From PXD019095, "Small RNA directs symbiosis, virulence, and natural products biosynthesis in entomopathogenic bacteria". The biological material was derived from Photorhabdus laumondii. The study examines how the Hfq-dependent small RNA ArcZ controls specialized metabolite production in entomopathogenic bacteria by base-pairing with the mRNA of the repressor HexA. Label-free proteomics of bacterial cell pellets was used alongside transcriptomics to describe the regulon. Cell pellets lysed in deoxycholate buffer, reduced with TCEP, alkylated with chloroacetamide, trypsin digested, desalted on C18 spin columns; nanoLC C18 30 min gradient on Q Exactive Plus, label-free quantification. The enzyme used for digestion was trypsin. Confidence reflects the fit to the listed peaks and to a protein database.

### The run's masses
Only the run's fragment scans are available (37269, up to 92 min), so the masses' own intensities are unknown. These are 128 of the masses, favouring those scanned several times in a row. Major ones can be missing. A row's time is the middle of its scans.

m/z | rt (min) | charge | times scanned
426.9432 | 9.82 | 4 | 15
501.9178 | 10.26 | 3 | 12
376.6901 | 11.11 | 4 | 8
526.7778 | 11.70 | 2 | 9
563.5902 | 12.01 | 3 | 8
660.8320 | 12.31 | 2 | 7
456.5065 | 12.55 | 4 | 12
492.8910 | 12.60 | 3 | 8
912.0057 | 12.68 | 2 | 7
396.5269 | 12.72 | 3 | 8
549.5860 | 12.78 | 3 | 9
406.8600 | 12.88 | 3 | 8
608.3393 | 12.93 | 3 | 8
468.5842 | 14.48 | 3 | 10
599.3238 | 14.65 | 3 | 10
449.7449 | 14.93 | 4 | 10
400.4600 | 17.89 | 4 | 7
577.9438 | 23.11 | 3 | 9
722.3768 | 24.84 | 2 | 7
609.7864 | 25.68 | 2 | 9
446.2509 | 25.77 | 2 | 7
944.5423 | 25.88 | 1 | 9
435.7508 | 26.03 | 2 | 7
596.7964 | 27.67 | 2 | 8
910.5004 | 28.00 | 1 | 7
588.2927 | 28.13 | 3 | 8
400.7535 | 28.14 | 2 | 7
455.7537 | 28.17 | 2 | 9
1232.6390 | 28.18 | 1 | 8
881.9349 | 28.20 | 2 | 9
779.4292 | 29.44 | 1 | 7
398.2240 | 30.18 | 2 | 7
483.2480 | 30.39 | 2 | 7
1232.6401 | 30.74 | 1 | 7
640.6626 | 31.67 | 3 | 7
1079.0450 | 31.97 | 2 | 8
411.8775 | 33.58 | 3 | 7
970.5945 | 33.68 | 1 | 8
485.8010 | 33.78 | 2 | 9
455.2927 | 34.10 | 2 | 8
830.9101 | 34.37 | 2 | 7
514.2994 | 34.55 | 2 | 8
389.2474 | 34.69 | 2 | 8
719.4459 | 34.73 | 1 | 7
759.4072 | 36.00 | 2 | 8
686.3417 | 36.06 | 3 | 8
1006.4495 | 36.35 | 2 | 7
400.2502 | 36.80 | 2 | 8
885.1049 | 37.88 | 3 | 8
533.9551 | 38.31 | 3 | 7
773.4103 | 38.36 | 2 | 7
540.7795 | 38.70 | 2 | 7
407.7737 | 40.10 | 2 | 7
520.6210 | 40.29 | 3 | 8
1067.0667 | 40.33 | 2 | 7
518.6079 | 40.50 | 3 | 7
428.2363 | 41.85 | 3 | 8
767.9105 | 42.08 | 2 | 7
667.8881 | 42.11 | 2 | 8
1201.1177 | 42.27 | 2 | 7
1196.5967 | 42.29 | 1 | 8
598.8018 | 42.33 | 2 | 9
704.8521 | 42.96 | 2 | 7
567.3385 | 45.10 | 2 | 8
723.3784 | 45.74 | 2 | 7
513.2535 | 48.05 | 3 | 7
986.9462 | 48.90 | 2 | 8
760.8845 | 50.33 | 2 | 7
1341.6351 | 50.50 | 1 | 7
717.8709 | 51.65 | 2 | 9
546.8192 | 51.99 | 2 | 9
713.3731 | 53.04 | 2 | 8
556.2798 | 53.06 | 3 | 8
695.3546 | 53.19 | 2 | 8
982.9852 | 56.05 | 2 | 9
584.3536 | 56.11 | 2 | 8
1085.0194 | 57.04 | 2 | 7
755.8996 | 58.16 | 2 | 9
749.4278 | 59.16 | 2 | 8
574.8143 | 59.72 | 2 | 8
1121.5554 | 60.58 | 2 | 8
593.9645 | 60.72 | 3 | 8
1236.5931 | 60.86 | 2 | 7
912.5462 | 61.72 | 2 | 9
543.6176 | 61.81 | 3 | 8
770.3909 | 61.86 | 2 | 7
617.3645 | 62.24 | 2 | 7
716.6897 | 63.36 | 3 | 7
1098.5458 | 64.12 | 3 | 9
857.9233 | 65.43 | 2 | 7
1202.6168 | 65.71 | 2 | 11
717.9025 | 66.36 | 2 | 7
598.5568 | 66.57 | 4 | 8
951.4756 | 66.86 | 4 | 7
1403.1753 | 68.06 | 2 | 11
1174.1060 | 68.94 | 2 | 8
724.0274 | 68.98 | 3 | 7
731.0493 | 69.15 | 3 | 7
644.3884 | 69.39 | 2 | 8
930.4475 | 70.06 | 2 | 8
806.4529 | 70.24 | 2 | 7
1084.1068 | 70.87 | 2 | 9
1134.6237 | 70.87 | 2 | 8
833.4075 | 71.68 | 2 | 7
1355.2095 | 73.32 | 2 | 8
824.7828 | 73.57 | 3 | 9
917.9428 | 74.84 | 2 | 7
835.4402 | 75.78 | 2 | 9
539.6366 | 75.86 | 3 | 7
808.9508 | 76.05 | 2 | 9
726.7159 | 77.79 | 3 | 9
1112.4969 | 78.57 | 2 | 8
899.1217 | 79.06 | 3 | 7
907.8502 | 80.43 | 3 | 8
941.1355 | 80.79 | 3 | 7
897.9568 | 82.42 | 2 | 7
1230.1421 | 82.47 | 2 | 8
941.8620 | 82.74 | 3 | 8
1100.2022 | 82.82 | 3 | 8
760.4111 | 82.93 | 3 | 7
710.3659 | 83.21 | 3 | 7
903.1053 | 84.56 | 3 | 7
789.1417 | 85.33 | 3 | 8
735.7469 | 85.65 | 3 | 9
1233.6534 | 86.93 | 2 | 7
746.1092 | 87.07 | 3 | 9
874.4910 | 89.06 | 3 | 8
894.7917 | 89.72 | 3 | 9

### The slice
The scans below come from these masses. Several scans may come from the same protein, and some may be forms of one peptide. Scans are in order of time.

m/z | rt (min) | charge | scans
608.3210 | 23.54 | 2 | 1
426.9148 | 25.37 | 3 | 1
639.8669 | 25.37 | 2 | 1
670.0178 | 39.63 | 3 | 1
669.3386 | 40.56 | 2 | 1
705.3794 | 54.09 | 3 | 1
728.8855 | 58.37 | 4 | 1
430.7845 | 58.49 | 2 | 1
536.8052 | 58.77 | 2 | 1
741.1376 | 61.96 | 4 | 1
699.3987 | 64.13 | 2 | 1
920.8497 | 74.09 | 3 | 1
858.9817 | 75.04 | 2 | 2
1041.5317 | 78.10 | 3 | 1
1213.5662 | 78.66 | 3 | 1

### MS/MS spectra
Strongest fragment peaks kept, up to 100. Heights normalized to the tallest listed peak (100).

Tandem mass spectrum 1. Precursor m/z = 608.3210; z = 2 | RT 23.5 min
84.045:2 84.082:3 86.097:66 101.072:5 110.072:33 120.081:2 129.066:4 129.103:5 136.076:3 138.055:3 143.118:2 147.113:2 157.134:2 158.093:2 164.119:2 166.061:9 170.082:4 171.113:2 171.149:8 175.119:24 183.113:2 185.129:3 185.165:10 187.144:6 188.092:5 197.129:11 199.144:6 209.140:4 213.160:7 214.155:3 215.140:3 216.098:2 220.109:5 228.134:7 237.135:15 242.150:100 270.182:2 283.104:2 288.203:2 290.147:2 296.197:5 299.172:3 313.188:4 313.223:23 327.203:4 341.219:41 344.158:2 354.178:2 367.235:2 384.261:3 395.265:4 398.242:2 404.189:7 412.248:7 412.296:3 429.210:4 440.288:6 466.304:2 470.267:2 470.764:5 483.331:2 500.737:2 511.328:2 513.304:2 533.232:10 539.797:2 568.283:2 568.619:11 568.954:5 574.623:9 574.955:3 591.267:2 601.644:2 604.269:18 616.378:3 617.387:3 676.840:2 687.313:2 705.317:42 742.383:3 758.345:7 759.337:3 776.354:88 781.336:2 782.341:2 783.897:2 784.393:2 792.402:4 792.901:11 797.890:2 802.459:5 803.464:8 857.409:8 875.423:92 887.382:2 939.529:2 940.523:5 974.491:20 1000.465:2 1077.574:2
Ranked matches:
* GALVVATAENDR - 0.99
Peak assignments: 175.119 -> y1, 290.147 -> y2, 404.189 -> y3, 533.232 -> y4, 604.269 -> y5, 705.317 -> y6, 776.354 -> y7, 875.423 -> y8, 974.491 -> y9, 129.066 -> b2, 242.150 -> b3, 341.219 -> b4, 440.288 -> b5, 511.328 -> b6, 158.093 -> y1-NH3, 687.313 -> y6-H2O, 344.158 -> y6-H2O²⁺, 758.345 -> y7-H2O, 857.409 -> y8-H2O, 429.210 -> y8-H2O²⁺, 101.072 -> a2, 214.155 -> a3, 313.223 -> a4, 412.296 -> a5, 483.331 -> a6, 143.118 -> VA-CO internal, 157.134 -> AL-CO internal, 171.113 -> VA internal, 171.149 -> VV-CO internal, 185.129 -> AL internal, 185.165 -> LV-CO internal, 199.144 -> VV internal, 213.160 -> LV internal, 270.182 -> VVA internal, 84.045 -> imm E-H2O, 86.097 -> imm L/I, 759.337 -> y7-H2O 13C

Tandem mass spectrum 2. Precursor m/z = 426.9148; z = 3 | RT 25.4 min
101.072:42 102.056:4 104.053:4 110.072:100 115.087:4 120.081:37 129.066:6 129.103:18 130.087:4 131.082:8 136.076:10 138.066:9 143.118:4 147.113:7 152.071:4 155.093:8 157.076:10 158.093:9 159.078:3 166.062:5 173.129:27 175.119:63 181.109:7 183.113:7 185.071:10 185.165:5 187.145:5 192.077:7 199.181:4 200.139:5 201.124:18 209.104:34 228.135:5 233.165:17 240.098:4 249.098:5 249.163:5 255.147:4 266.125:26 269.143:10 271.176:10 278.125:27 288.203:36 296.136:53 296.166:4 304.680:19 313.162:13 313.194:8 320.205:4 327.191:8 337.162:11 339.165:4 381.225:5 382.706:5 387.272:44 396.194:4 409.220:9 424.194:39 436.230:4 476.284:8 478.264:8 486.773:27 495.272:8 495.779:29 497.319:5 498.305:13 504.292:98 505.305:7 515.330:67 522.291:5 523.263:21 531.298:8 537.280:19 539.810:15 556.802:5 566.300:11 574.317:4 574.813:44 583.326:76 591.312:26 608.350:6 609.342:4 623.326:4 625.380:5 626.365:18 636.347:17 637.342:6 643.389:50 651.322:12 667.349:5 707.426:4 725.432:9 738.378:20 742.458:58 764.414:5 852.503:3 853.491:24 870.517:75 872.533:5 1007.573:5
Ranked matches:
* ISAHQVQQVLR - 0.99
Peak assignments: 175.119 -> y1, 288.203 -> y2, 387.272 -> y3, 515.330 -> y4, 643.389 -> y5, 742.458 -> y6, 870.517 -> y7, 1007.573 -> y8, 504.292 -> y8²⁺, 539.810 -> y9²⁺, 583.326 -> y10²⁺, 201.124 -> b2, 409.220 -> b4, 537.280 -> b5, 269.143 -> b5²⁺, 636.347 -> b6, 382.706 -> b7²⁺, 158.093 -> y1-NH3, 271.176 -> y2-NH3, 497.319 -> y4-H2O, 498.305 -> y4-NH3, 626.365 -> y5-NH3, 725.432 -> y6-NH3, 853.491 -> y7-NH3, 495.779 -> y8-NH3²⁺, 531.298 -> y9-NH3²⁺, 574.317 -> y10-H2O²⁺, 574.813 -> y10-NH3²⁺, 183.113 -> b2-H2O, 173.129 -> a2, 381.225 -> a4, 608.350 -> a6, 131.082 -> SA-CO internal, 159.078 -> SA internal, 181.109 -> AH-CO internal, 200.139 -> QV-CO internal, 209.104 -> AH internal, 228.135 -> QV internal, 266.125 -> HQ internal, 278.125 -> SAH-H2O internal, 296.136 -> SAH internal, 337.162 -> AHQ internal, 424.194 -> SAHQ internal, 436.230 -> AHQV internal, 101.072 -> imm Q, 110.072 -> imm H, 637.342 -> b6 13C

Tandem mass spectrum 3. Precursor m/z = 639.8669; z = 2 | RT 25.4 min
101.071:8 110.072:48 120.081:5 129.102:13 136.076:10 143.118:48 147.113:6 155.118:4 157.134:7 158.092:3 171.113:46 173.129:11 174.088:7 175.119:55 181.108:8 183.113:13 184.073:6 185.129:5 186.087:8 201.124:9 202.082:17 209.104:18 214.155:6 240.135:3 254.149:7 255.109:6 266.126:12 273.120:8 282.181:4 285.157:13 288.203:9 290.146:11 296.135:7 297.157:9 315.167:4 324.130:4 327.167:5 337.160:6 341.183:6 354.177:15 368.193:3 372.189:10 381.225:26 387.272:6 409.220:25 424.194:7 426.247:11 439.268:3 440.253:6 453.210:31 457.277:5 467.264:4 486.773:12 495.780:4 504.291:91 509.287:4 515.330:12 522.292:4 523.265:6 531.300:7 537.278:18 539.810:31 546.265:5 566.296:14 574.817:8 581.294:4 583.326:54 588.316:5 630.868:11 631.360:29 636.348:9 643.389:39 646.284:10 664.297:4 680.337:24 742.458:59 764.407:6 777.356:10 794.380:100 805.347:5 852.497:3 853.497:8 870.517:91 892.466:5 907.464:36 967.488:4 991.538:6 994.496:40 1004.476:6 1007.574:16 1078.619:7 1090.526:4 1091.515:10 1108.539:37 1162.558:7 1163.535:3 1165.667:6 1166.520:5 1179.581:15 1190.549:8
The same neutral mass as scan 2, in a different charge state and at about the same time. The peaks in common include that scan's y4, y5, y6, y7, y8, y8²⁺, y9²⁺ and y10²⁺.
Ranked matches:
* ISAHQVQQVLR - 0.99
Peak assignments: 175.119 -> y1, 288.203 -> y2, 387.272 -> y3, 515.330 -> y4, 643.389 -> y5, 742.458 -> y6, 870.517 -> y7, 1007.574 -> y8, 504.291 -> y8²⁺, 1078.619 -> y9, 539.810 -> y9²⁺, 583.326 -> y10²⁺, 201.124 -> b2, 409.220 -> b4, 537.278 -> b5, 636.348 -> b6, 764.407 -> b7, 892.466 -> b8, 991.538 -> b9, 158.092 -> y1-NH3, 853.497 -> y7-NH3, 495.780 -> y8-NH3²⁺, 531.300 -> y9-NH3²⁺, 574.817 -> y10-NH3²⁺, 183.113 -> b2-H2O, 254.149 -> b3-H2O, 173.129 -> a2, 381.225 -> a4, 509.287 -> a5, 630.868 -> p-H2O²⁺, 631.360 -> p-NH3²⁺, 181.108 -> AH-CO internal, 209.104 -> AH internal, 266.126 -> HQ internal, 296.135 -> SAH internal, 337.160 -> AHQ internal, 424.194 -> SAHQ internal, 101.071 -> imm Q, 110.072 -> imm H
Likely co-fragmented peptide: VANSINNIYDR, 2+, precursor 639.83. Ions: 171.113 -> b2, 285.157 -> b3, 290.146 -> y2, 372.189 -> b4, 453.210 -> y3, 566.296 -> y4, 680.337 -> y5, 794.380 -> y6, 907.464 -> y7, 994.496 -> y8, 1108.539 -> y9, 1179.581 -> y10

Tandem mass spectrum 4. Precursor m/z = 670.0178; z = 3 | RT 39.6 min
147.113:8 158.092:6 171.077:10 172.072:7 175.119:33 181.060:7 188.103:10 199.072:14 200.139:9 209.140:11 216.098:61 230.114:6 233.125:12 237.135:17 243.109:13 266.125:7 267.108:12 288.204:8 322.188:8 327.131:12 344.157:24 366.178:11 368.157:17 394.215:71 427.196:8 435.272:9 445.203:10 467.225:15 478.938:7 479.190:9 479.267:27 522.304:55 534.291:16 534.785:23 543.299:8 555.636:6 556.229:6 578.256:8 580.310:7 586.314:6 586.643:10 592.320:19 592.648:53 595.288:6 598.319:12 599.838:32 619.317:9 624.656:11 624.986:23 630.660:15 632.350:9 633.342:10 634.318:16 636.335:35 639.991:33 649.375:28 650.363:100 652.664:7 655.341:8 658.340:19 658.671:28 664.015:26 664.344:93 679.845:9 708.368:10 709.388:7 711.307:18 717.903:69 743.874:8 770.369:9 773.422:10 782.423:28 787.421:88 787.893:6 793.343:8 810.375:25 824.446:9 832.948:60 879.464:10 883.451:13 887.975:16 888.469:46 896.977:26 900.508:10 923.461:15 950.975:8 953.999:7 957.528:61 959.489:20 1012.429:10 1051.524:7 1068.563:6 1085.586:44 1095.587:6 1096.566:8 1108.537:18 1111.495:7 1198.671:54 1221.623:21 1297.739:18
Ranked matches:
* TNQTEHVIQGLHQSLFR - 0.99
Peak assignments: 175.119 -> y1, 322.188 -> y2, 435.272 -> y3, 522.304 -> y4, 650.363 -> y5, 787.421 -> y6, 394.215 -> y6²⁺, 900.508 -> y7, 957.528 -> y8, 479.267 -> y8²⁺, 1085.586 -> y9, 543.299 -> y9²⁺, 1198.671 -> y10, 599.838 -> y10²⁺, 1297.739 -> y11, 649.375 -> y11²⁺, 717.903 -> y12²⁺, 782.423 -> y13²⁺, 832.948 -> y14²⁺, 555.636 -> y14³⁺, 896.977 -> y15²⁺, 598.319 -> y15³⁺, 953.999 -> y16²⁺, 636.335 -> y16³⁺, 216.098 -> b2, 344.157 -> b3, 445.203 -> b4, 711.307 -> b6, 810.375 -> b7, 923.461 -> b8, 1051.524 -> b9, 1108.537 -> b10, 1221.623 -> b11, 679.845 -> b12²⁺, 743.874 -> b13²⁺, 158.092 -> y1-NH3, 632.350 -> y5-H2O, 633.342 -> y5-NH3, 1068.563 -> y9-NH3, 534.291 -> y9-H2O²⁺, 534.785 -> y9-NH3²⁺, 709.388 -> y12-NH3²⁺, 773.422 -> y13-H2O²⁺, 887.975 -> y15-H2O²⁺, 888.469 -> y15-NH3²⁺, 199.072 -> b2-NH3, 327.131 -> b3-NH3, 427.196 -> b4-H2O, 793.343 -> b7-NH3, 188.103 -> a2, 664.015 -> p-H2O³⁺, 664.344 -> p-NH3³⁺, 209.140 -> HV-CO internal, 230.114 -> QT internal, 237.135 -> HV internal, 243.109 -> NQ internal, 266.125 -> HQ internal, 267.108 -> EH internal, 366.178 -> EHV internal, 368.157 -> TEH internal, 467.225 -> TEHV internal

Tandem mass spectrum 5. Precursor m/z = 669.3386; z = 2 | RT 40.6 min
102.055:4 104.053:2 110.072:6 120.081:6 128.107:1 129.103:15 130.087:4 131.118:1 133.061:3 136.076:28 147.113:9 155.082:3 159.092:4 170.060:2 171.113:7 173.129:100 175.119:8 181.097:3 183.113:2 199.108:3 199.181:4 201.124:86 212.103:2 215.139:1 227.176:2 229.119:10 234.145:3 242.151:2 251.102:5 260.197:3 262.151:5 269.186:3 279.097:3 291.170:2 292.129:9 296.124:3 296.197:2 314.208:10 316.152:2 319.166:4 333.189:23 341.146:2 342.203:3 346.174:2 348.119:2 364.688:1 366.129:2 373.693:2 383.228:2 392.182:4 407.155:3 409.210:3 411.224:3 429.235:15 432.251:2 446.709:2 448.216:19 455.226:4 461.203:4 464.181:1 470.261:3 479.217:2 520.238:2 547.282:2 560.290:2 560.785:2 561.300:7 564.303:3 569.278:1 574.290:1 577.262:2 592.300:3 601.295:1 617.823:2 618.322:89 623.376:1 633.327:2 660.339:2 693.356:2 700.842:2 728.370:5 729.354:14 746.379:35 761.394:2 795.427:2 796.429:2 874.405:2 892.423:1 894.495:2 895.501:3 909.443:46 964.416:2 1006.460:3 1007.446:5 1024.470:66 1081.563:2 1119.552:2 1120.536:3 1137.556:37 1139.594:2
Ranked matches:
* SLLDYQGIDASR - 0.99
Peak assignments: 175.119 -> y1, 262.151 -> y2, 333.189 -> y3, 448.216 -> y4, 561.300 -> y5, 618.322 -> y6, 746.379 -> y7, 373.693 -> y7²⁺, 909.443 -> y8, 455.226 -> y8²⁺, 1024.470 -> y9, 1137.556 -> y10, 569.278 -> y10²⁺, 201.124 -> b2, 314.208 -> b3, 429.235 -> b4, 592.300 -> b5, 601.295 -> y6-NH3, 728.370 -> y7-H2O, 729.354 -> y7-NH3, 364.688 -> y7-H2O²⁺, 892.423 -> y8-NH3, 446.709 -> y8-NH3²⁺, 1006.460 -> y9-H2O, 1007.446 -> y9-NH3, 1119.552 -> y10-H2O, 1120.536 -> y10-NH3, 183.113 -> b2-H2O, 296.197 -> b3-H2O, 411.224 -> b4-H2O, 574.290 -> b5-H2O, 173.129 -> a2, 564.303 -> a5, 660.339 -> p-H2O²⁺, 171.113 -> GI internal, 199.181 -> LL-CO internal, 227.176 -> LL internal, 229.119 -> LD internal, 251.102 -> DY-CO internal, 279.097 -> DY internal, 292.129 -> YQ internal, 342.203 -> LLD internal, 392.182 -> LDY internal, 407.155 -> DYQ internal, 464.181 -> DYQG internal, 520.238 -> LDYQ internal, 136.076 -> imm Y

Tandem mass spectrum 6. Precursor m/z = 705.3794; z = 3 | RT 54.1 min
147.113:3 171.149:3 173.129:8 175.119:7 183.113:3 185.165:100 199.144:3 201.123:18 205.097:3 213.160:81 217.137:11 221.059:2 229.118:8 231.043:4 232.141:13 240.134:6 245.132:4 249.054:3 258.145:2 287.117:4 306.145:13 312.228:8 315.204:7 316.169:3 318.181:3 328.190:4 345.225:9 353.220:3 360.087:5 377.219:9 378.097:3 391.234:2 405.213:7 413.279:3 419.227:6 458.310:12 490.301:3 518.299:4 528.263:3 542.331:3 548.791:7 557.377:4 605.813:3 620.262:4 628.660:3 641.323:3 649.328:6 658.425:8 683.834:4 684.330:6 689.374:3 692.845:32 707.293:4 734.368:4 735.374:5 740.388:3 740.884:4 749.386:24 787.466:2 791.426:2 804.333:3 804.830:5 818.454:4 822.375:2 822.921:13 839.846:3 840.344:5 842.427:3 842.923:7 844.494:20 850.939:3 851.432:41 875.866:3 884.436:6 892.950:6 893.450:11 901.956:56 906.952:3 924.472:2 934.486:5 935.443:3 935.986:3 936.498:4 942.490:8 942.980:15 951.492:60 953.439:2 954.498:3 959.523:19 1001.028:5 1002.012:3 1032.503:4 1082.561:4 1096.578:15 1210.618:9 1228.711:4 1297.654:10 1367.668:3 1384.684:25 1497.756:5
Ranked matches:
* LVVTGFISSNHDGETVLLGR - 0.99
Peak assignments: 175.119 -> y1, 232.141 -> y2, 345.225 -> y3, 458.310 -> y4, 557.377 -> y5, 658.425 -> y6, 787.466 -> y7, 844.494 -> y8, 959.523 -> y9, 1096.578 -> y10, 548.791 -> y10²⁺, 1210.618 -> y11, 605.813 -> y11²⁺, 1297.654 -> y12, 649.328 -> y12²⁺, 1384.684 -> y13, 692.845 -> y13²⁺, 1497.756 -> y14, 749.386 -> y14²⁺, 822.921 -> y15²⁺, 851.432 -> y16²⁺, 901.956 -> y17²⁺, 951.492 -> y18²⁺, 1001.028 -> y19²⁺, 213.160 -> b2, 312.228 -> b3, 413.279 -> b4, 942.490 -> y9-NH3, 1367.668 -> y13-NH3, 683.834 -> y13-H2O²⁺, 684.330 -> y13-NH3²⁺, 740.388 -> y14-H2O²⁺, 842.427 -> y16-H2O²⁺, 842.923 -> y16-NH3²⁺, 892.950 -> y17-H2O²⁺, 893.450 -> y17-NH3²⁺, 942.980 -> y18-NH3²⁺, 185.165 -> a2, 171.149 -> VV-CO internal, 173.129 -> VT-CO internal, 183.113 -> VT-H2O internal, 199.144 -> VV internal, 201.123 -> VT internal, 205.097 -> GF internal, 240.134 -> VTG-H2O internal, 258.145 -> VTG internal, 306.145 -> TGF internal, 318.181 -> GFI internal, 405.213 -> VTGF internal, 419.227 -> TGFI internal, 740.884 -> y14-H2O²⁺ 13C

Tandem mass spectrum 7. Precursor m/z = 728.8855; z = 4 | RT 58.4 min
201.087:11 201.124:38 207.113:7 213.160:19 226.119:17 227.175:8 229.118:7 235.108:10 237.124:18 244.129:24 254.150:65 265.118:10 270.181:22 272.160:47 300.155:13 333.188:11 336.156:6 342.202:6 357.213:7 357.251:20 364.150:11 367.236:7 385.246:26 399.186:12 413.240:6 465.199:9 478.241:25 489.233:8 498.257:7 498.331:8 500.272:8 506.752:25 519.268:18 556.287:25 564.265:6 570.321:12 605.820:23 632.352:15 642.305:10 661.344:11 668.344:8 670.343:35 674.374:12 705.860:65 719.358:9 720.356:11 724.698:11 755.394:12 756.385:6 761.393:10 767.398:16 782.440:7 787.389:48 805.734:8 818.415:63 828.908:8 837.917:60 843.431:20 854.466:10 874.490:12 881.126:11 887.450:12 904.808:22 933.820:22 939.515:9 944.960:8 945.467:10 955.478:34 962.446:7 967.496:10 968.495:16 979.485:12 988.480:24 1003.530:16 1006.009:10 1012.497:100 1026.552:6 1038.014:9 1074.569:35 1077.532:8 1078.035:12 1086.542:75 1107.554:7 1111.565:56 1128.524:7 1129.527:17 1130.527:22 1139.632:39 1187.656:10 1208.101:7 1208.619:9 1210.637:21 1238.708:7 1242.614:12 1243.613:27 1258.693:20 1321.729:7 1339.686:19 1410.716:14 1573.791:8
Ranked matches:
* LSALLDKPVSDVTYAEVVGHGEIWSAR - 0.99
Peak assignments: 333.188 -> y3, 519.268 -> y4, 632.352 -> y5, 761.393 -> y6, 818.415 -> y7, 955.478 -> y8, 478.241 -> y8²⁺, 1012.497 -> y9, 506.752 -> y9²⁺, 1111.565 -> y10, 556.287 -> y10²⁺, 1210.637 -> y11, 605.820 -> y11²⁺, 1339.686 -> y12, 670.343 -> y12²⁺, 1410.716 -> y13, 705.860 -> y13²⁺, 787.389 -> y14²⁺, 837.917 -> y15²⁺, 887.450 -> y16²⁺, 944.960 -> y17²⁺, 988.480 -> y18²⁺, 1038.014 -> y19²⁺, 1086.542 -> y20²⁺, 724.698 -> y20³⁺, 767.398 -> y21³⁺, 1208.101 -> y22²⁺, 805.734 -> y22³⁺, 843.431 -> y23³⁺, 881.126 -> y24³⁺, 904.808 -> y25³⁺, 933.820 -> y26³⁺, 201.124 -> b2, 272.160 -> b3, 385.246 -> b4, 498.331 -> b5, 1139.632 -> b11, 570.321 -> b11²⁺, 1238.708 -> b12, 828.908 -> y15-H2O²⁺, 1077.532 -> y20-H2O²⁺, 1078.035 -> y20-NH3²⁺, 254.150 -> b3-H2O, 367.236 -> b4-H2O, 1321.729 -> b13-H2O, 357.251 -> a4, 201.087 -> AE internal, 207.113 -> YA-CO internal, 227.175 -> LL internal, 229.118 -> LD internal, 235.108 -> YA internal, 237.124 -> TY-CO internal, 244.129 -> DK internal, 265.118 -> TY internal, 300.155 -> AEV internal, 336.156 -> TYA internal, 342.202 -> LLD internal, 357.213 -> LDK internal, 364.150 -> YAE internal, 399.186 -> PVSD internal, 413.240 -> ALLD internal, 465.199 -> TYAE internal, 498.257 -> PVSDV internal, 945.467 -> y17²⁺ 13C, 1208.619 -> y22²⁺ 13C

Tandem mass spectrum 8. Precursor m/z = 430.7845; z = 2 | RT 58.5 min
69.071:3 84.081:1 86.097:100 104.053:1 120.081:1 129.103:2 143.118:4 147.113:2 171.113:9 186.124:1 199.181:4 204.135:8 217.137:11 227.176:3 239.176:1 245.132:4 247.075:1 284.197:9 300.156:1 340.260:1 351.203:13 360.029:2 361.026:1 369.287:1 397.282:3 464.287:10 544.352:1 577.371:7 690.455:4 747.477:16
Ranked matches:
* IGLILFGK - 0.99
Peak assignments: 147.113 -> y1, 204.135 -> y2, 351.203 -> y3, 464.287 -> y4, 577.371 -> y5, 690.455 -> y6, 747.477 -> y7, 171.113 -> b2, 284.197 -> b3, 397.282 -> b4, 129.103 -> y1-H2O, 186.124 -> y2-H2O, 143.118 -> a2, 369.287 -> a4, 199.181 -> LI-CO internal, 227.176 -> LI internal, 340.260 -> LIL internal, 84.081 -> imm K-NH3, 86.097 -> imm L/I, 120.081 -> imm F

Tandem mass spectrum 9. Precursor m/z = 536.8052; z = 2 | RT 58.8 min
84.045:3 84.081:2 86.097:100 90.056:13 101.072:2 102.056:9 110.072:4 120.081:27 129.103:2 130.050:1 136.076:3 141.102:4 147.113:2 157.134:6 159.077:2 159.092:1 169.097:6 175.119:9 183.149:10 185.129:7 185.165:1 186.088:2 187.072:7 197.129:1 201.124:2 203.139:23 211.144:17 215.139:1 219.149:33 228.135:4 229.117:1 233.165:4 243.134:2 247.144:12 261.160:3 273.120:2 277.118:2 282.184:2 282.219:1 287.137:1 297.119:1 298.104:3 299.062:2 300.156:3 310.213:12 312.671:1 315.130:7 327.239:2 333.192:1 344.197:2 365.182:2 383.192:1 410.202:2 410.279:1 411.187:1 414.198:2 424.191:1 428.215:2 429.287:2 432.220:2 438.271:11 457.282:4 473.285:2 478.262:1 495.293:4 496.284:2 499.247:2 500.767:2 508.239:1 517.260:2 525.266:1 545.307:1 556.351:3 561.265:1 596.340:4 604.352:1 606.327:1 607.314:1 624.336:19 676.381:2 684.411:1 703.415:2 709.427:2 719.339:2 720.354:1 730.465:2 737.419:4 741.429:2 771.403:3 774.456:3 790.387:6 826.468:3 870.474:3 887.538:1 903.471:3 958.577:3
Ranked matches:
* FVPLVQGELA - 0.99
Peak assignments: 90.056 -> y1, 203.139 -> y2, 517.260 -> y5, 826.468 -> y8, 247.144 -> b2, 344.197 -> b3, 457.282 -> b4, 556.351 -> b5, 684.411 -> b6, 741.429 -> b7, 870.474 -> b8, 185.129 -> y2-H2O, 499.247 -> y5-H2O, 219.149 -> a2, 429.287 -> a4, 159.077 -> GE-CO internal, 183.149 -> PL-CO internal, 186.088 -> QG internal, 187.072 -> GE internal, 197.129 -> VP internal, 211.144 -> PL internal, 215.139 -> EL-CO internal, 228.135 -> VQ internal, 243.134 -> EL internal, 297.119 -> QGE-H2O internal, 300.156 -> GEL internal, 310.213 -> VPL internal, 315.130 -> QGE internal, 414.198 -> VQGE internal, 428.215 -> QGEL internal, 438.271 -> PLVQ internal, 495.293 -> PLVQG internal, 624.336 -> PLVQGE internal, 84.045 -> imm E-H2O, 86.097 -> imm L/I, 101.072 -> imm Q, 102.056 -> imm E, 120.081 -> imm F

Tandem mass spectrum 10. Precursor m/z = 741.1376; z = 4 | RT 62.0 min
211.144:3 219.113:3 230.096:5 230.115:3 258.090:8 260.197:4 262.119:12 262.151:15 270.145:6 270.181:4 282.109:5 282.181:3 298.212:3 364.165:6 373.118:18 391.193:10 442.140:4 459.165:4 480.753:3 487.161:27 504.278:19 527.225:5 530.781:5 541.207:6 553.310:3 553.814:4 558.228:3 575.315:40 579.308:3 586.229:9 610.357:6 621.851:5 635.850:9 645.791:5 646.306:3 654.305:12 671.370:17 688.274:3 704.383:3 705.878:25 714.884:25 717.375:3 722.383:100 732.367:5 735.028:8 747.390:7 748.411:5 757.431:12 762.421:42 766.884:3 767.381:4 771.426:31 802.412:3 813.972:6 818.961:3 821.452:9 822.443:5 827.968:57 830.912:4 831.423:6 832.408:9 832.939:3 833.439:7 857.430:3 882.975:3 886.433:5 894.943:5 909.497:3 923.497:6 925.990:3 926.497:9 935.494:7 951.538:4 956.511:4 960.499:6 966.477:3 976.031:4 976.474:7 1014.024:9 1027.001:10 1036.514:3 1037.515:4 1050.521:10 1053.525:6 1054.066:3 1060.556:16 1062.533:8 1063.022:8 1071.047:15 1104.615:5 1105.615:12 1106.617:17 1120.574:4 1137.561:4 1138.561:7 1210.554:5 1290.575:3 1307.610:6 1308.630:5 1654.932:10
Ranked matches:
* VGVEAVRPDHPLASLLPC(cam)DNVFAIESR - 0.99
Peak assignments: 262.151 -> y2, 391.193 -> y3, 504.278 -> y4, 575.315 -> y5, 722.383 -> y6, 821.452 -> y7, 935.494 -> y8, 1050.521 -> y9, 1210.554 -> y10, 1307.610 -> y11, 654.305 -> y11²⁺, 923.497 -> b9, 1060.556 -> b10, 530.781 -> b10²⁺, 579.308 -> b11²⁺, 635.850 -> b12²⁺, 671.370 -> b13²⁺, 714.884 -> b14²⁺, 771.426 -> b15²⁺, 1654.932 -> b16, 827.968 -> b16²⁺, 956.511 -> b18²⁺, 1014.024 -> b19²⁺, 1071.047 -> b20²⁺, 1120.574 -> b21²⁺, 747.390 -> b21³⁺, 1290.575 -> y11-NH3, 645.791 -> y11-NH3²⁺, 705.878 -> b14-H2O²⁺, 762.421 -> b15-H2O²⁺, 818.961 -> b16-H2O²⁺, 1062.533 -> b20-NH3²⁺, 211.144 -> PL internal, 219.113 -> FA internal, 230.096 -> PC(cam)-CO internal, 258.090 -> PC(cam) internal, 282.181 -> PLA internal, 373.118 -> PC(cam)D internal, 487.161 -> PC(cam)DN internal, 586.229 -> PC(cam)DNV internal, 822.443 -> y7 13C, 1063.022 -> b20-NH3²⁺ 13C, 1308.630 -> y11 13C

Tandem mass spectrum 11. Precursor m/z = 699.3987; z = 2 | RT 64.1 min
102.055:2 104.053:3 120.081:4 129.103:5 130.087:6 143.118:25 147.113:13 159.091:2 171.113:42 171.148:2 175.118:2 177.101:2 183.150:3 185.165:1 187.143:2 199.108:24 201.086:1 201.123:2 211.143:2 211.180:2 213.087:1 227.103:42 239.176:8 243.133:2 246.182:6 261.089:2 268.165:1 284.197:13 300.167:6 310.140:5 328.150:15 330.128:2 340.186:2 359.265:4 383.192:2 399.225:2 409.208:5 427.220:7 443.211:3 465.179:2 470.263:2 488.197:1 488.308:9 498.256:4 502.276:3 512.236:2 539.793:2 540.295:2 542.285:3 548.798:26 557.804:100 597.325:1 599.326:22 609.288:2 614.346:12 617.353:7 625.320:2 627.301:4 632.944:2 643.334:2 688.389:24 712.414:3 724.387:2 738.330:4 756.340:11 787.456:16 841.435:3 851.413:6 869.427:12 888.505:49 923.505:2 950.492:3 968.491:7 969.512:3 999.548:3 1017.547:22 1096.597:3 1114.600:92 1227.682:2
Ranked matches:
* GLLPETVAEELVK - 0.99
Peak assignments: 147.113 -> y1, 246.182 -> y2, 359.265 -> y3, 488.308 -> y4, 617.353 -> y5, 688.389 -> y6, 787.456 -> y7, 888.505 -> y8, 1017.547 -> y9, 1114.600 -> y10, 557.804 -> y10²⁺, 1227.682 -> y11, 614.346 -> y11²⁺, 171.113 -> b2, 284.197 -> b3, 129.103 -> y1-H2O, 130.087 -> y1-NH3, 1096.597 -> y10-H2O, 548.798 -> y10-H2O²⁺, 143.118 -> a2, 183.150 -> LP-CO internal, 199.108 -> PE-CO internal, 201.086 -> AE internal, 201.123 -> TV internal, 211.143 -> LP internal, 227.103 -> PE internal, 243.133 -> EL internal, 310.140 -> PET-H2O internal, 328.150 -> PET internal, 330.128 -> AEE internal, 340.186 -> LPE internal, 427.220 -> PETV internal, 443.211 -> AEEL internal, 498.256 -> PETVA internal, 627.301 -> PETVAE internal, 102.055 -> imm E

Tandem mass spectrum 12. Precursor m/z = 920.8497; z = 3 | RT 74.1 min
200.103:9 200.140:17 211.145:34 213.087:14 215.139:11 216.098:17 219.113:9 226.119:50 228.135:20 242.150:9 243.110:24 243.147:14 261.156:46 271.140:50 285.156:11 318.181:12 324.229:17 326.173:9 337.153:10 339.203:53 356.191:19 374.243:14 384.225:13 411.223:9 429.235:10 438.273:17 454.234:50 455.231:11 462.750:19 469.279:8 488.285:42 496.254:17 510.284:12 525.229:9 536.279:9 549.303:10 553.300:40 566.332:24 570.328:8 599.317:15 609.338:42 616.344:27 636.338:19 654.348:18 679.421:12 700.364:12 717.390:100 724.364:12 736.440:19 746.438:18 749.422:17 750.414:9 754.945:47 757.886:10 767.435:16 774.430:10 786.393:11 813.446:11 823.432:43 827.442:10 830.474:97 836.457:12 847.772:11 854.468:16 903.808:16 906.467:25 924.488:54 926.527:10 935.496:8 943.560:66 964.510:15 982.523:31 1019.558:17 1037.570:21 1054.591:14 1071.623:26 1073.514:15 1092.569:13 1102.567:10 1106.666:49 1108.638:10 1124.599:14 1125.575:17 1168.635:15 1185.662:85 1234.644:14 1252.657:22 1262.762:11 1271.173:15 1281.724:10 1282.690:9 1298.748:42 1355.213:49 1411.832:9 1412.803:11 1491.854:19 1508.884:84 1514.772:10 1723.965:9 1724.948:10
Ranked matches:
* AAQPQIDVTLSQPLLNQLLTQNLNK - 0.99
Peak assignments: 261.156 -> y2, 374.243 -> y3, 488.285 -> y4, 616.344 -> y5, 717.390 -> y6, 830.474 -> y7, 943.560 -> y8, 1071.623 -> y9, 1185.662 -> y10, 1298.748 -> y11, 1411.832 -> y12, 1508.884 -> y13, 754.945 -> y13²⁺, 1723.965 -> y15, 271.140 -> b3, 496.254 -> b5, 609.338 -> b6, 724.364 -> b7, 823.432 -> b8, 924.488 -> b9, 1037.570 -> b10, 1124.599 -> b11, 1252.657 -> b12, 599.317 -> y5-NH3, 700.364 -> y6-NH3, 813.446 -> y7-NH3, 926.527 -> y8-NH3, 1054.591 -> y9-NH3, 1168.635 -> y10-NH3, 1281.724 -> y11-NH3, 1491.854 -> y13-NH3, 746.438 -> y13-NH3²⁺, 906.467 -> b9-H2O, 1019.558 -> b10-H2O, 1234.644 -> b12-H2O, 243.147 -> a3, 200.103 -> AQ internal, 200.140 -> LN-CO internal, 211.145 -> PL internal, 215.139 -> TL internal, 216.098 -> SQ internal, 226.119 -> QP internal, 228.135 -> LN internal, 242.150 -> QI internal, 243.110 -> NQ internal, 324.229 -> PLL internal, 339.203 -> PQI internal, 356.191 -> LNQ internal, 429.235 -> IDVT internal, 438.273 -> PLLN internal, 454.234 -> PQID internal, 469.279 -> LLNQ internal, 553.300 -> PQIDV internal, 566.332 -> PLLNQ internal, 654.348 -> PQIDVT internal, 679.421 -> PLLNQL internal, 455.231 -> PQID internal 13C, 1724.948 -> y15 13C

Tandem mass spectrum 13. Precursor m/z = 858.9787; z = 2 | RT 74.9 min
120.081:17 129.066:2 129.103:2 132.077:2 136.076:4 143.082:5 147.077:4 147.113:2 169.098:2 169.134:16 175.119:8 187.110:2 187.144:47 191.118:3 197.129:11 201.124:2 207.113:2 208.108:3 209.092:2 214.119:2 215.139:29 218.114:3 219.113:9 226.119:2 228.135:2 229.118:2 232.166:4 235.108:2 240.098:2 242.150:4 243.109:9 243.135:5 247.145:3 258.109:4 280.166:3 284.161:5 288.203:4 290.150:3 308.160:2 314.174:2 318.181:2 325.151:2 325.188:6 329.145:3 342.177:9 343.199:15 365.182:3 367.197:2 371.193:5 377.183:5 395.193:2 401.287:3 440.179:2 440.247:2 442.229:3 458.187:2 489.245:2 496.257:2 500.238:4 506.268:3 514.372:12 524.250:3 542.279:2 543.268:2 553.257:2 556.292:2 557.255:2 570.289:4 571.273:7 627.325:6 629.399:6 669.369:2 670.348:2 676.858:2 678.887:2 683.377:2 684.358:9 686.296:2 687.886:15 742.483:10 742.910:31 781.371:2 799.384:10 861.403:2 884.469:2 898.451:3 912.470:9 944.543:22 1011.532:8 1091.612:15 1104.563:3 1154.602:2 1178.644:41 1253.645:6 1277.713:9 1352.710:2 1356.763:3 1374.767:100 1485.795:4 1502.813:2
Ranked matches:
* TLQPVSFSDIDLLLR - 0.99
Peak assignments: 175.119 -> y1, 288.203 -> y2, 401.287 -> y3, 514.372 -> y4, 629.399 -> y5, 742.483 -> y6, 944.543 -> y8, 1091.612 -> y9, 1178.644 -> y10, 1277.713 -> y11, 1374.767 -> y12, 687.886 -> y12²⁺, 1502.813 -> y13, 215.139 -> b2, 343.199 -> b3, 440.247 -> b4, 1356.763 -> y12-H2O, 678.887 -> y12-H2O²⁺, 1485.795 -> y13-NH3, 742.910 -> y13-H2O²⁺, 197.129 -> b2-H2O, 325.188 -> b3-H2O, 187.144 -> a2, 169.098 -> VS-H2O internal, 187.110 -> VS internal, 201.124 -> DI-CO internal, 207.113 -> SF-CO internal, 226.119 -> QP internal, 229.118 -> DI internal, 235.108 -> SF internal, 242.150 -> LQ internal, 284.161 -> PVS internal, 120.081 -> imm F
Likely co-fragmented peptide: IEQEALDIVNQVFAAG, 2+, precursor 858.95. Ions: 147.077 -> y2, 218.114 -> y3, 243.135 -> b2, 365.182 -> y4, 371.193 -> b3, 500.238 -> b4, 571.273 -> b5, 684.358 -> b6, 799.384 -> b7, 912.470 -> b8, 1011.532 -> b9, 1253.645 -> b11, 1352.710 -> b12

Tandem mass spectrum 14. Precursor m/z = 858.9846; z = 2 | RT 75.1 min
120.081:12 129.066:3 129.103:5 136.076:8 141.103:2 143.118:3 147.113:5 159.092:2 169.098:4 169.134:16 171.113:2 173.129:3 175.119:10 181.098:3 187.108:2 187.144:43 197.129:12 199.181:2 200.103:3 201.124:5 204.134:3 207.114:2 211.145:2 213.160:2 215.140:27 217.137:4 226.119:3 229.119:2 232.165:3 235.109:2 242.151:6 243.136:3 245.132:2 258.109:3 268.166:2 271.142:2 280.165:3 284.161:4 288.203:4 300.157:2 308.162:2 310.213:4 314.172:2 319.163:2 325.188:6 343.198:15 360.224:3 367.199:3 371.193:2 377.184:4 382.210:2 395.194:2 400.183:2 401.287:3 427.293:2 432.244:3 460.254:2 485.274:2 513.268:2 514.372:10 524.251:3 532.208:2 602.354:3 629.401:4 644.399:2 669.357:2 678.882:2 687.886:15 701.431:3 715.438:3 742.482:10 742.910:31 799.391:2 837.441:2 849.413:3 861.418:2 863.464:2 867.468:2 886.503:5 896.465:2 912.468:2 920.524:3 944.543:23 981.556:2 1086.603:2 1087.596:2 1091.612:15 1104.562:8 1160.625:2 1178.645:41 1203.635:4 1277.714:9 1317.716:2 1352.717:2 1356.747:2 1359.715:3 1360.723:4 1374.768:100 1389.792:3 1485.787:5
The same precursor as scan 13 and at about the same time. Shared peaks include scan 13's y5, y6, y8, y9, y10, y11, y12 and y12²⁺.
Ranked matches:
* TLQPVSFSDIDLLLR - 0.99
Peak assignments: 175.119 -> y1, 288.203 -> y2, 401.287 -> y3, 514.372 -> y4, 629.401 -> y5, 742.482 -> y6, 944.543 -> y8, 1091.612 -> y9, 1178.645 -> y10, 1277.714 -> y11, 1374.768 -> y12, 687.886 -> y12²⁺, 215.140 -> b2, 343.198 -> b3, 1160.625 -> y10-H2O, 1356.747 -> y12-H2O, 678.882 -> y12-H2O²⁺, 1485.787 -> y13-NH3, 742.910 -> y13-H2O²⁺, 197.129 -> b2-H2O, 325.188 -> b3-H2O, 187.144 -> a2, 169.098 -> VS-H2O internal, 187.108 -> VS internal, 201.124 -> DI-CO internal, 207.114 -> SF-CO internal, 226.119 -> QP internal, 229.119 -> DI internal, 235.109 -> SF internal, 242.151 -> LQ internal, 284.161 -> PVS internal, 120.081 -> imm F
Likely co-fragmented peptide: IEQEALDIVNQVFAAG, 2+, precursor 858.95. Ions: 243.136 -> b2, 371.193 -> b3, 799.391 -> b7, 912.468 -> b8, 1352.717 -> b12

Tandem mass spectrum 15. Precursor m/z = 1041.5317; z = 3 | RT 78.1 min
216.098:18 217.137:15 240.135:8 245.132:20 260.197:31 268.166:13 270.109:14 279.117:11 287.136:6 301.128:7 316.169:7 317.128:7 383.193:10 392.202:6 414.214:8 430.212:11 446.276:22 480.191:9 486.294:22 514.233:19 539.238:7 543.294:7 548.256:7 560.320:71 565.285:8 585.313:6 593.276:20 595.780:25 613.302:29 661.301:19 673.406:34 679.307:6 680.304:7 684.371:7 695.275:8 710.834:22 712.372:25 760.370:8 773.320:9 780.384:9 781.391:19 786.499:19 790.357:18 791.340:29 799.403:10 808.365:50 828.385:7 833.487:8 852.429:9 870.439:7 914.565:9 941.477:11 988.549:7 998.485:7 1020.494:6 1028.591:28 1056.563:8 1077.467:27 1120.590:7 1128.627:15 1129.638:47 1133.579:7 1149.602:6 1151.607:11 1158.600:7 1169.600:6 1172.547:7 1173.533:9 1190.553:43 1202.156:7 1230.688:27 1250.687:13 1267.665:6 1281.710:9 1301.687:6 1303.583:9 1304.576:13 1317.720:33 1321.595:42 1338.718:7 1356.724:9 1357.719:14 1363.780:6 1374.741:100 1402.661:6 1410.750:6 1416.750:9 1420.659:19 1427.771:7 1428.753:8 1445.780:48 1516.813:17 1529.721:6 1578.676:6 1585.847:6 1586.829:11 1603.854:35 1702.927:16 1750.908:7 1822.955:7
Ranked matches:
* IMANYSQPGDLMVVSAAGSTTNQLINWLK - 0.99
Peak assignments: 260.197 -> y2, 446.276 -> y3, 560.320 -> y4, 673.406 -> y5, 1028.591 -> y8, 1129.638 -> y9, 1230.688 -> y10, 1317.720 -> y11, 1374.741 -> y12, 1445.780 -> y13, 1516.813 -> y14, 1603.854 -> y15, 1702.927 -> y16, 245.132 -> b2, 316.169 -> b3, 430.212 -> b4, 593.276 -> b5, 680.304 -> b6, 808.365 -> b7, 1077.467 -> b10, 1190.553 -> b11, 1321.595 -> b12, 1420.659 -> b13, 543.294 -> y4-NH3, 1356.724 -> y12-H2O, 1357.719 -> y12-NH3, 1427.771 -> y13-H2O, 1428.753 -> y13-NH3, 1585.847 -> y15-H2O, 1586.829 -> y15-NH3, 1149.602 -> y22-NH3²⁺, 790.357 -> b7-H2O, 791.340 -> b7-NH3, 1172.547 -> b11-H2O, 1173.533 -> b11-NH3, 1303.583 -> b12-H2O, 1304.576 -> b12-NH3, 1402.661 -> b13-H2O, 217.137 -> a2, 565.285 -> a5, 216.098 -> SQ internal, 270.109 -> PGD internal, 287.136 -> SAAG internal, 301.128 -> NW internal, 317.128 -> MAN internal, 383.193 -> PGDL internal, 414.214 -> INW internal, 480.191 -> MANY internal, 514.233 -> PGDLM internal, 613.302 -> PGDLMV internal

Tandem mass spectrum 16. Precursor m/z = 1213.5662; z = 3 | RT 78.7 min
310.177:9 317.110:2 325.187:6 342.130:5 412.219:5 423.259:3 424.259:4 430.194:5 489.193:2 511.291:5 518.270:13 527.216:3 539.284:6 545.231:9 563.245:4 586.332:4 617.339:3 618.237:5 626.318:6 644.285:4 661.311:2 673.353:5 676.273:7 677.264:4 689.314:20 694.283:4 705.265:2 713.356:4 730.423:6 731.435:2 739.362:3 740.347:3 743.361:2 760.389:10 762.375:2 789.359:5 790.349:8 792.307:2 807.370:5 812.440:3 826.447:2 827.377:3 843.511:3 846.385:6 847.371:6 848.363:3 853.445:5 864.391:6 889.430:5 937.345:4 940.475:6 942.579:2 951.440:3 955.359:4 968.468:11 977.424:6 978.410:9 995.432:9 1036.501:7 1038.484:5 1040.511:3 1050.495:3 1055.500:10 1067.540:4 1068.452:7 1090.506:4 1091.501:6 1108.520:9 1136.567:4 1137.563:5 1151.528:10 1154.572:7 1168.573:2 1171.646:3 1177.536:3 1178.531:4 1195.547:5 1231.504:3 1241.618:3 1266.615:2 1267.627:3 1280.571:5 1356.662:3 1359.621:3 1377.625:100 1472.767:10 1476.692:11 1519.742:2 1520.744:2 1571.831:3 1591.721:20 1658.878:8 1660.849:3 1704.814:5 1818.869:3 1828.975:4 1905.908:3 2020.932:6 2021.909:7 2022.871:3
Ranked matches:
* EAFNTMLGMISPNLVDSNLDVPEDFESSYIYK - 0.99
Peak assignments: 310.177 -> y2, 423.259 -> y3, 586.332 -> y4, 673.353 -> y5, 760.389 -> y6, 889.430 -> y7, 1036.501 -> y8, 1151.528 -> y9, 1280.571 -> y10, 1377.625 -> y11, 689.314 -> y11²⁺, 1476.692 -> y12, 1591.721 -> y13, 1704.814 -> y14, 1818.869 -> y15, 1905.908 -> y16, 2020.932 -> y17, 563.245 -> b5, 694.283 -> b6, 807.370 -> b7, 864.391 -> b8, 995.432 -> b9, 1108.520 -> b10, 1195.547 -> b11, 1519.742 -> b14, 743.361 -> y6-NH3, 1359.621 -> y11-H2O, 545.231 -> b5-H2O, 676.273 -> b6-H2O, 677.264 -> b6-NH3, 789.359 -> b7-H2O, 790.349 -> b7-NH3, 846.385 -> b8-H2O, 847.371 -> b8-NH3, 977.424 -> b9-H2O, 978.410 -> b9-NH3, 1090.506 -> b10-H2O, 1091.501 -> b10-NH3, 1177.536 -> b11-H2O, 1178.531 -> b11-NH3, 317.110 -> DSN internal, 325.187 -> PNL internal, 342.130 -> PED internal, 412.219 -> ISPN internal, 424.259 -> PNLV internal, 430.194 -> DSNL internal, 489.193 -> PEDF internal, 539.284 -> PNLVD internal, 618.237 -> PEDFE internal, 626.318 -> PNLVDS internal, 705.265 -> PEDFES internal, 848.363 -> b8-NH3 13C, 1520.744 -> b14 13C, 2021.909 -> y17 13C

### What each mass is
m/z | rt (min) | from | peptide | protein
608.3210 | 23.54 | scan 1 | GALVVATAENDR | Bifunctional aspartokinase/homoserine dehydrogenase (A0A6L9JL11)
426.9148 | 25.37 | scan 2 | ISAHQVQQVLR | Bifunctional aspartokinase/homoserine dehydrogenase (A0A6L9JL11)
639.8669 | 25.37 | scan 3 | ISAHQVQQVLR | Bifunctional aspartokinase/homoserine dehydrogenase (A0A6L9JL11)
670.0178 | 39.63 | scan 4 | TNQTEHVIQGLHQSLFR | Bifunctional aspartokinase/homoserine dehydrogenase (A0A6L9JL11)
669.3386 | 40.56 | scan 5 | SLLDYQGIDASR | Bifunctional aspartokinase/homoserine dehydrogenase (A0A6L9JL11)
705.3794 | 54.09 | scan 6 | LVVTGFISSNHDGETVLLGR | Bifunctional aspartokinase/homoserine dehydrogenase (A0A6L9JL11)
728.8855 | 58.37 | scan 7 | LSALLDKPVSDVTYAEVVGHGEIWSAR | Bifunctional aspartokinase/homoserine dehydrogenase (A0A6L9JL11)
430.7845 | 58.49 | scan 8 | IGLILFGK | Bifunctional aspartokinase/homoserine dehydrogenase (A0A6L9JL11)
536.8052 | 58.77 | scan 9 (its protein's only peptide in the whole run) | FVPLVQGELA | pcm (rests on one peptide)
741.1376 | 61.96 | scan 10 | VGVEAVRPDHPLASLLPC(cam)DNVFAIESR | Bifunctional aspartokinase/homoserine dehydrogenase (A0A6L9JL11)
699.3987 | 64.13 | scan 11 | GLLPETVAEELVK | Bifunctional aspartokinase/homoserine dehydrogenase (A0A6L9JL11)
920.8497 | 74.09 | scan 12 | AAQPQIDVTLSQPLLNQLLTQNLNK | Bifunctional aspartokinase/homoserine dehydrogenase (A0A6L9JL11)
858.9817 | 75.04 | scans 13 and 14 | TLQPVSFSDIDLLLR | Bifunctional aspartokinase/homoserine dehydrogenase (A0A6L9JL11)
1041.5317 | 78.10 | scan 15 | IMANYSQPGDLMVVSAAGSTTNQLINWLK | Bifunctional aspartokinase/homoserine dehydrogenase (A0A6L9JL11)
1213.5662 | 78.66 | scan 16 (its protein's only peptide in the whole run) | EAFNTMLGMISPNLVDSNLDVPEDFESSYIYK | Uncharacterized protein (A0A6L9JVK7) (rests on one peptide)

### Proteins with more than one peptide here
- Scans 1, 2, 3, 4, 5, 6, 7, 8, 10, 11, 12, 13, 14 and 15: 12 peptides of Bifunctional aspartokinase/homoserine dehydrogenase (GPY51_06790, A0A6L9JL11). These scans cover residues 2-13, 35-63, 70-80, 89-101, 110-136, 163-187, 189-208, 273-287, 439-455, 460-467, 504-515 and 751-777 of its 811 residues.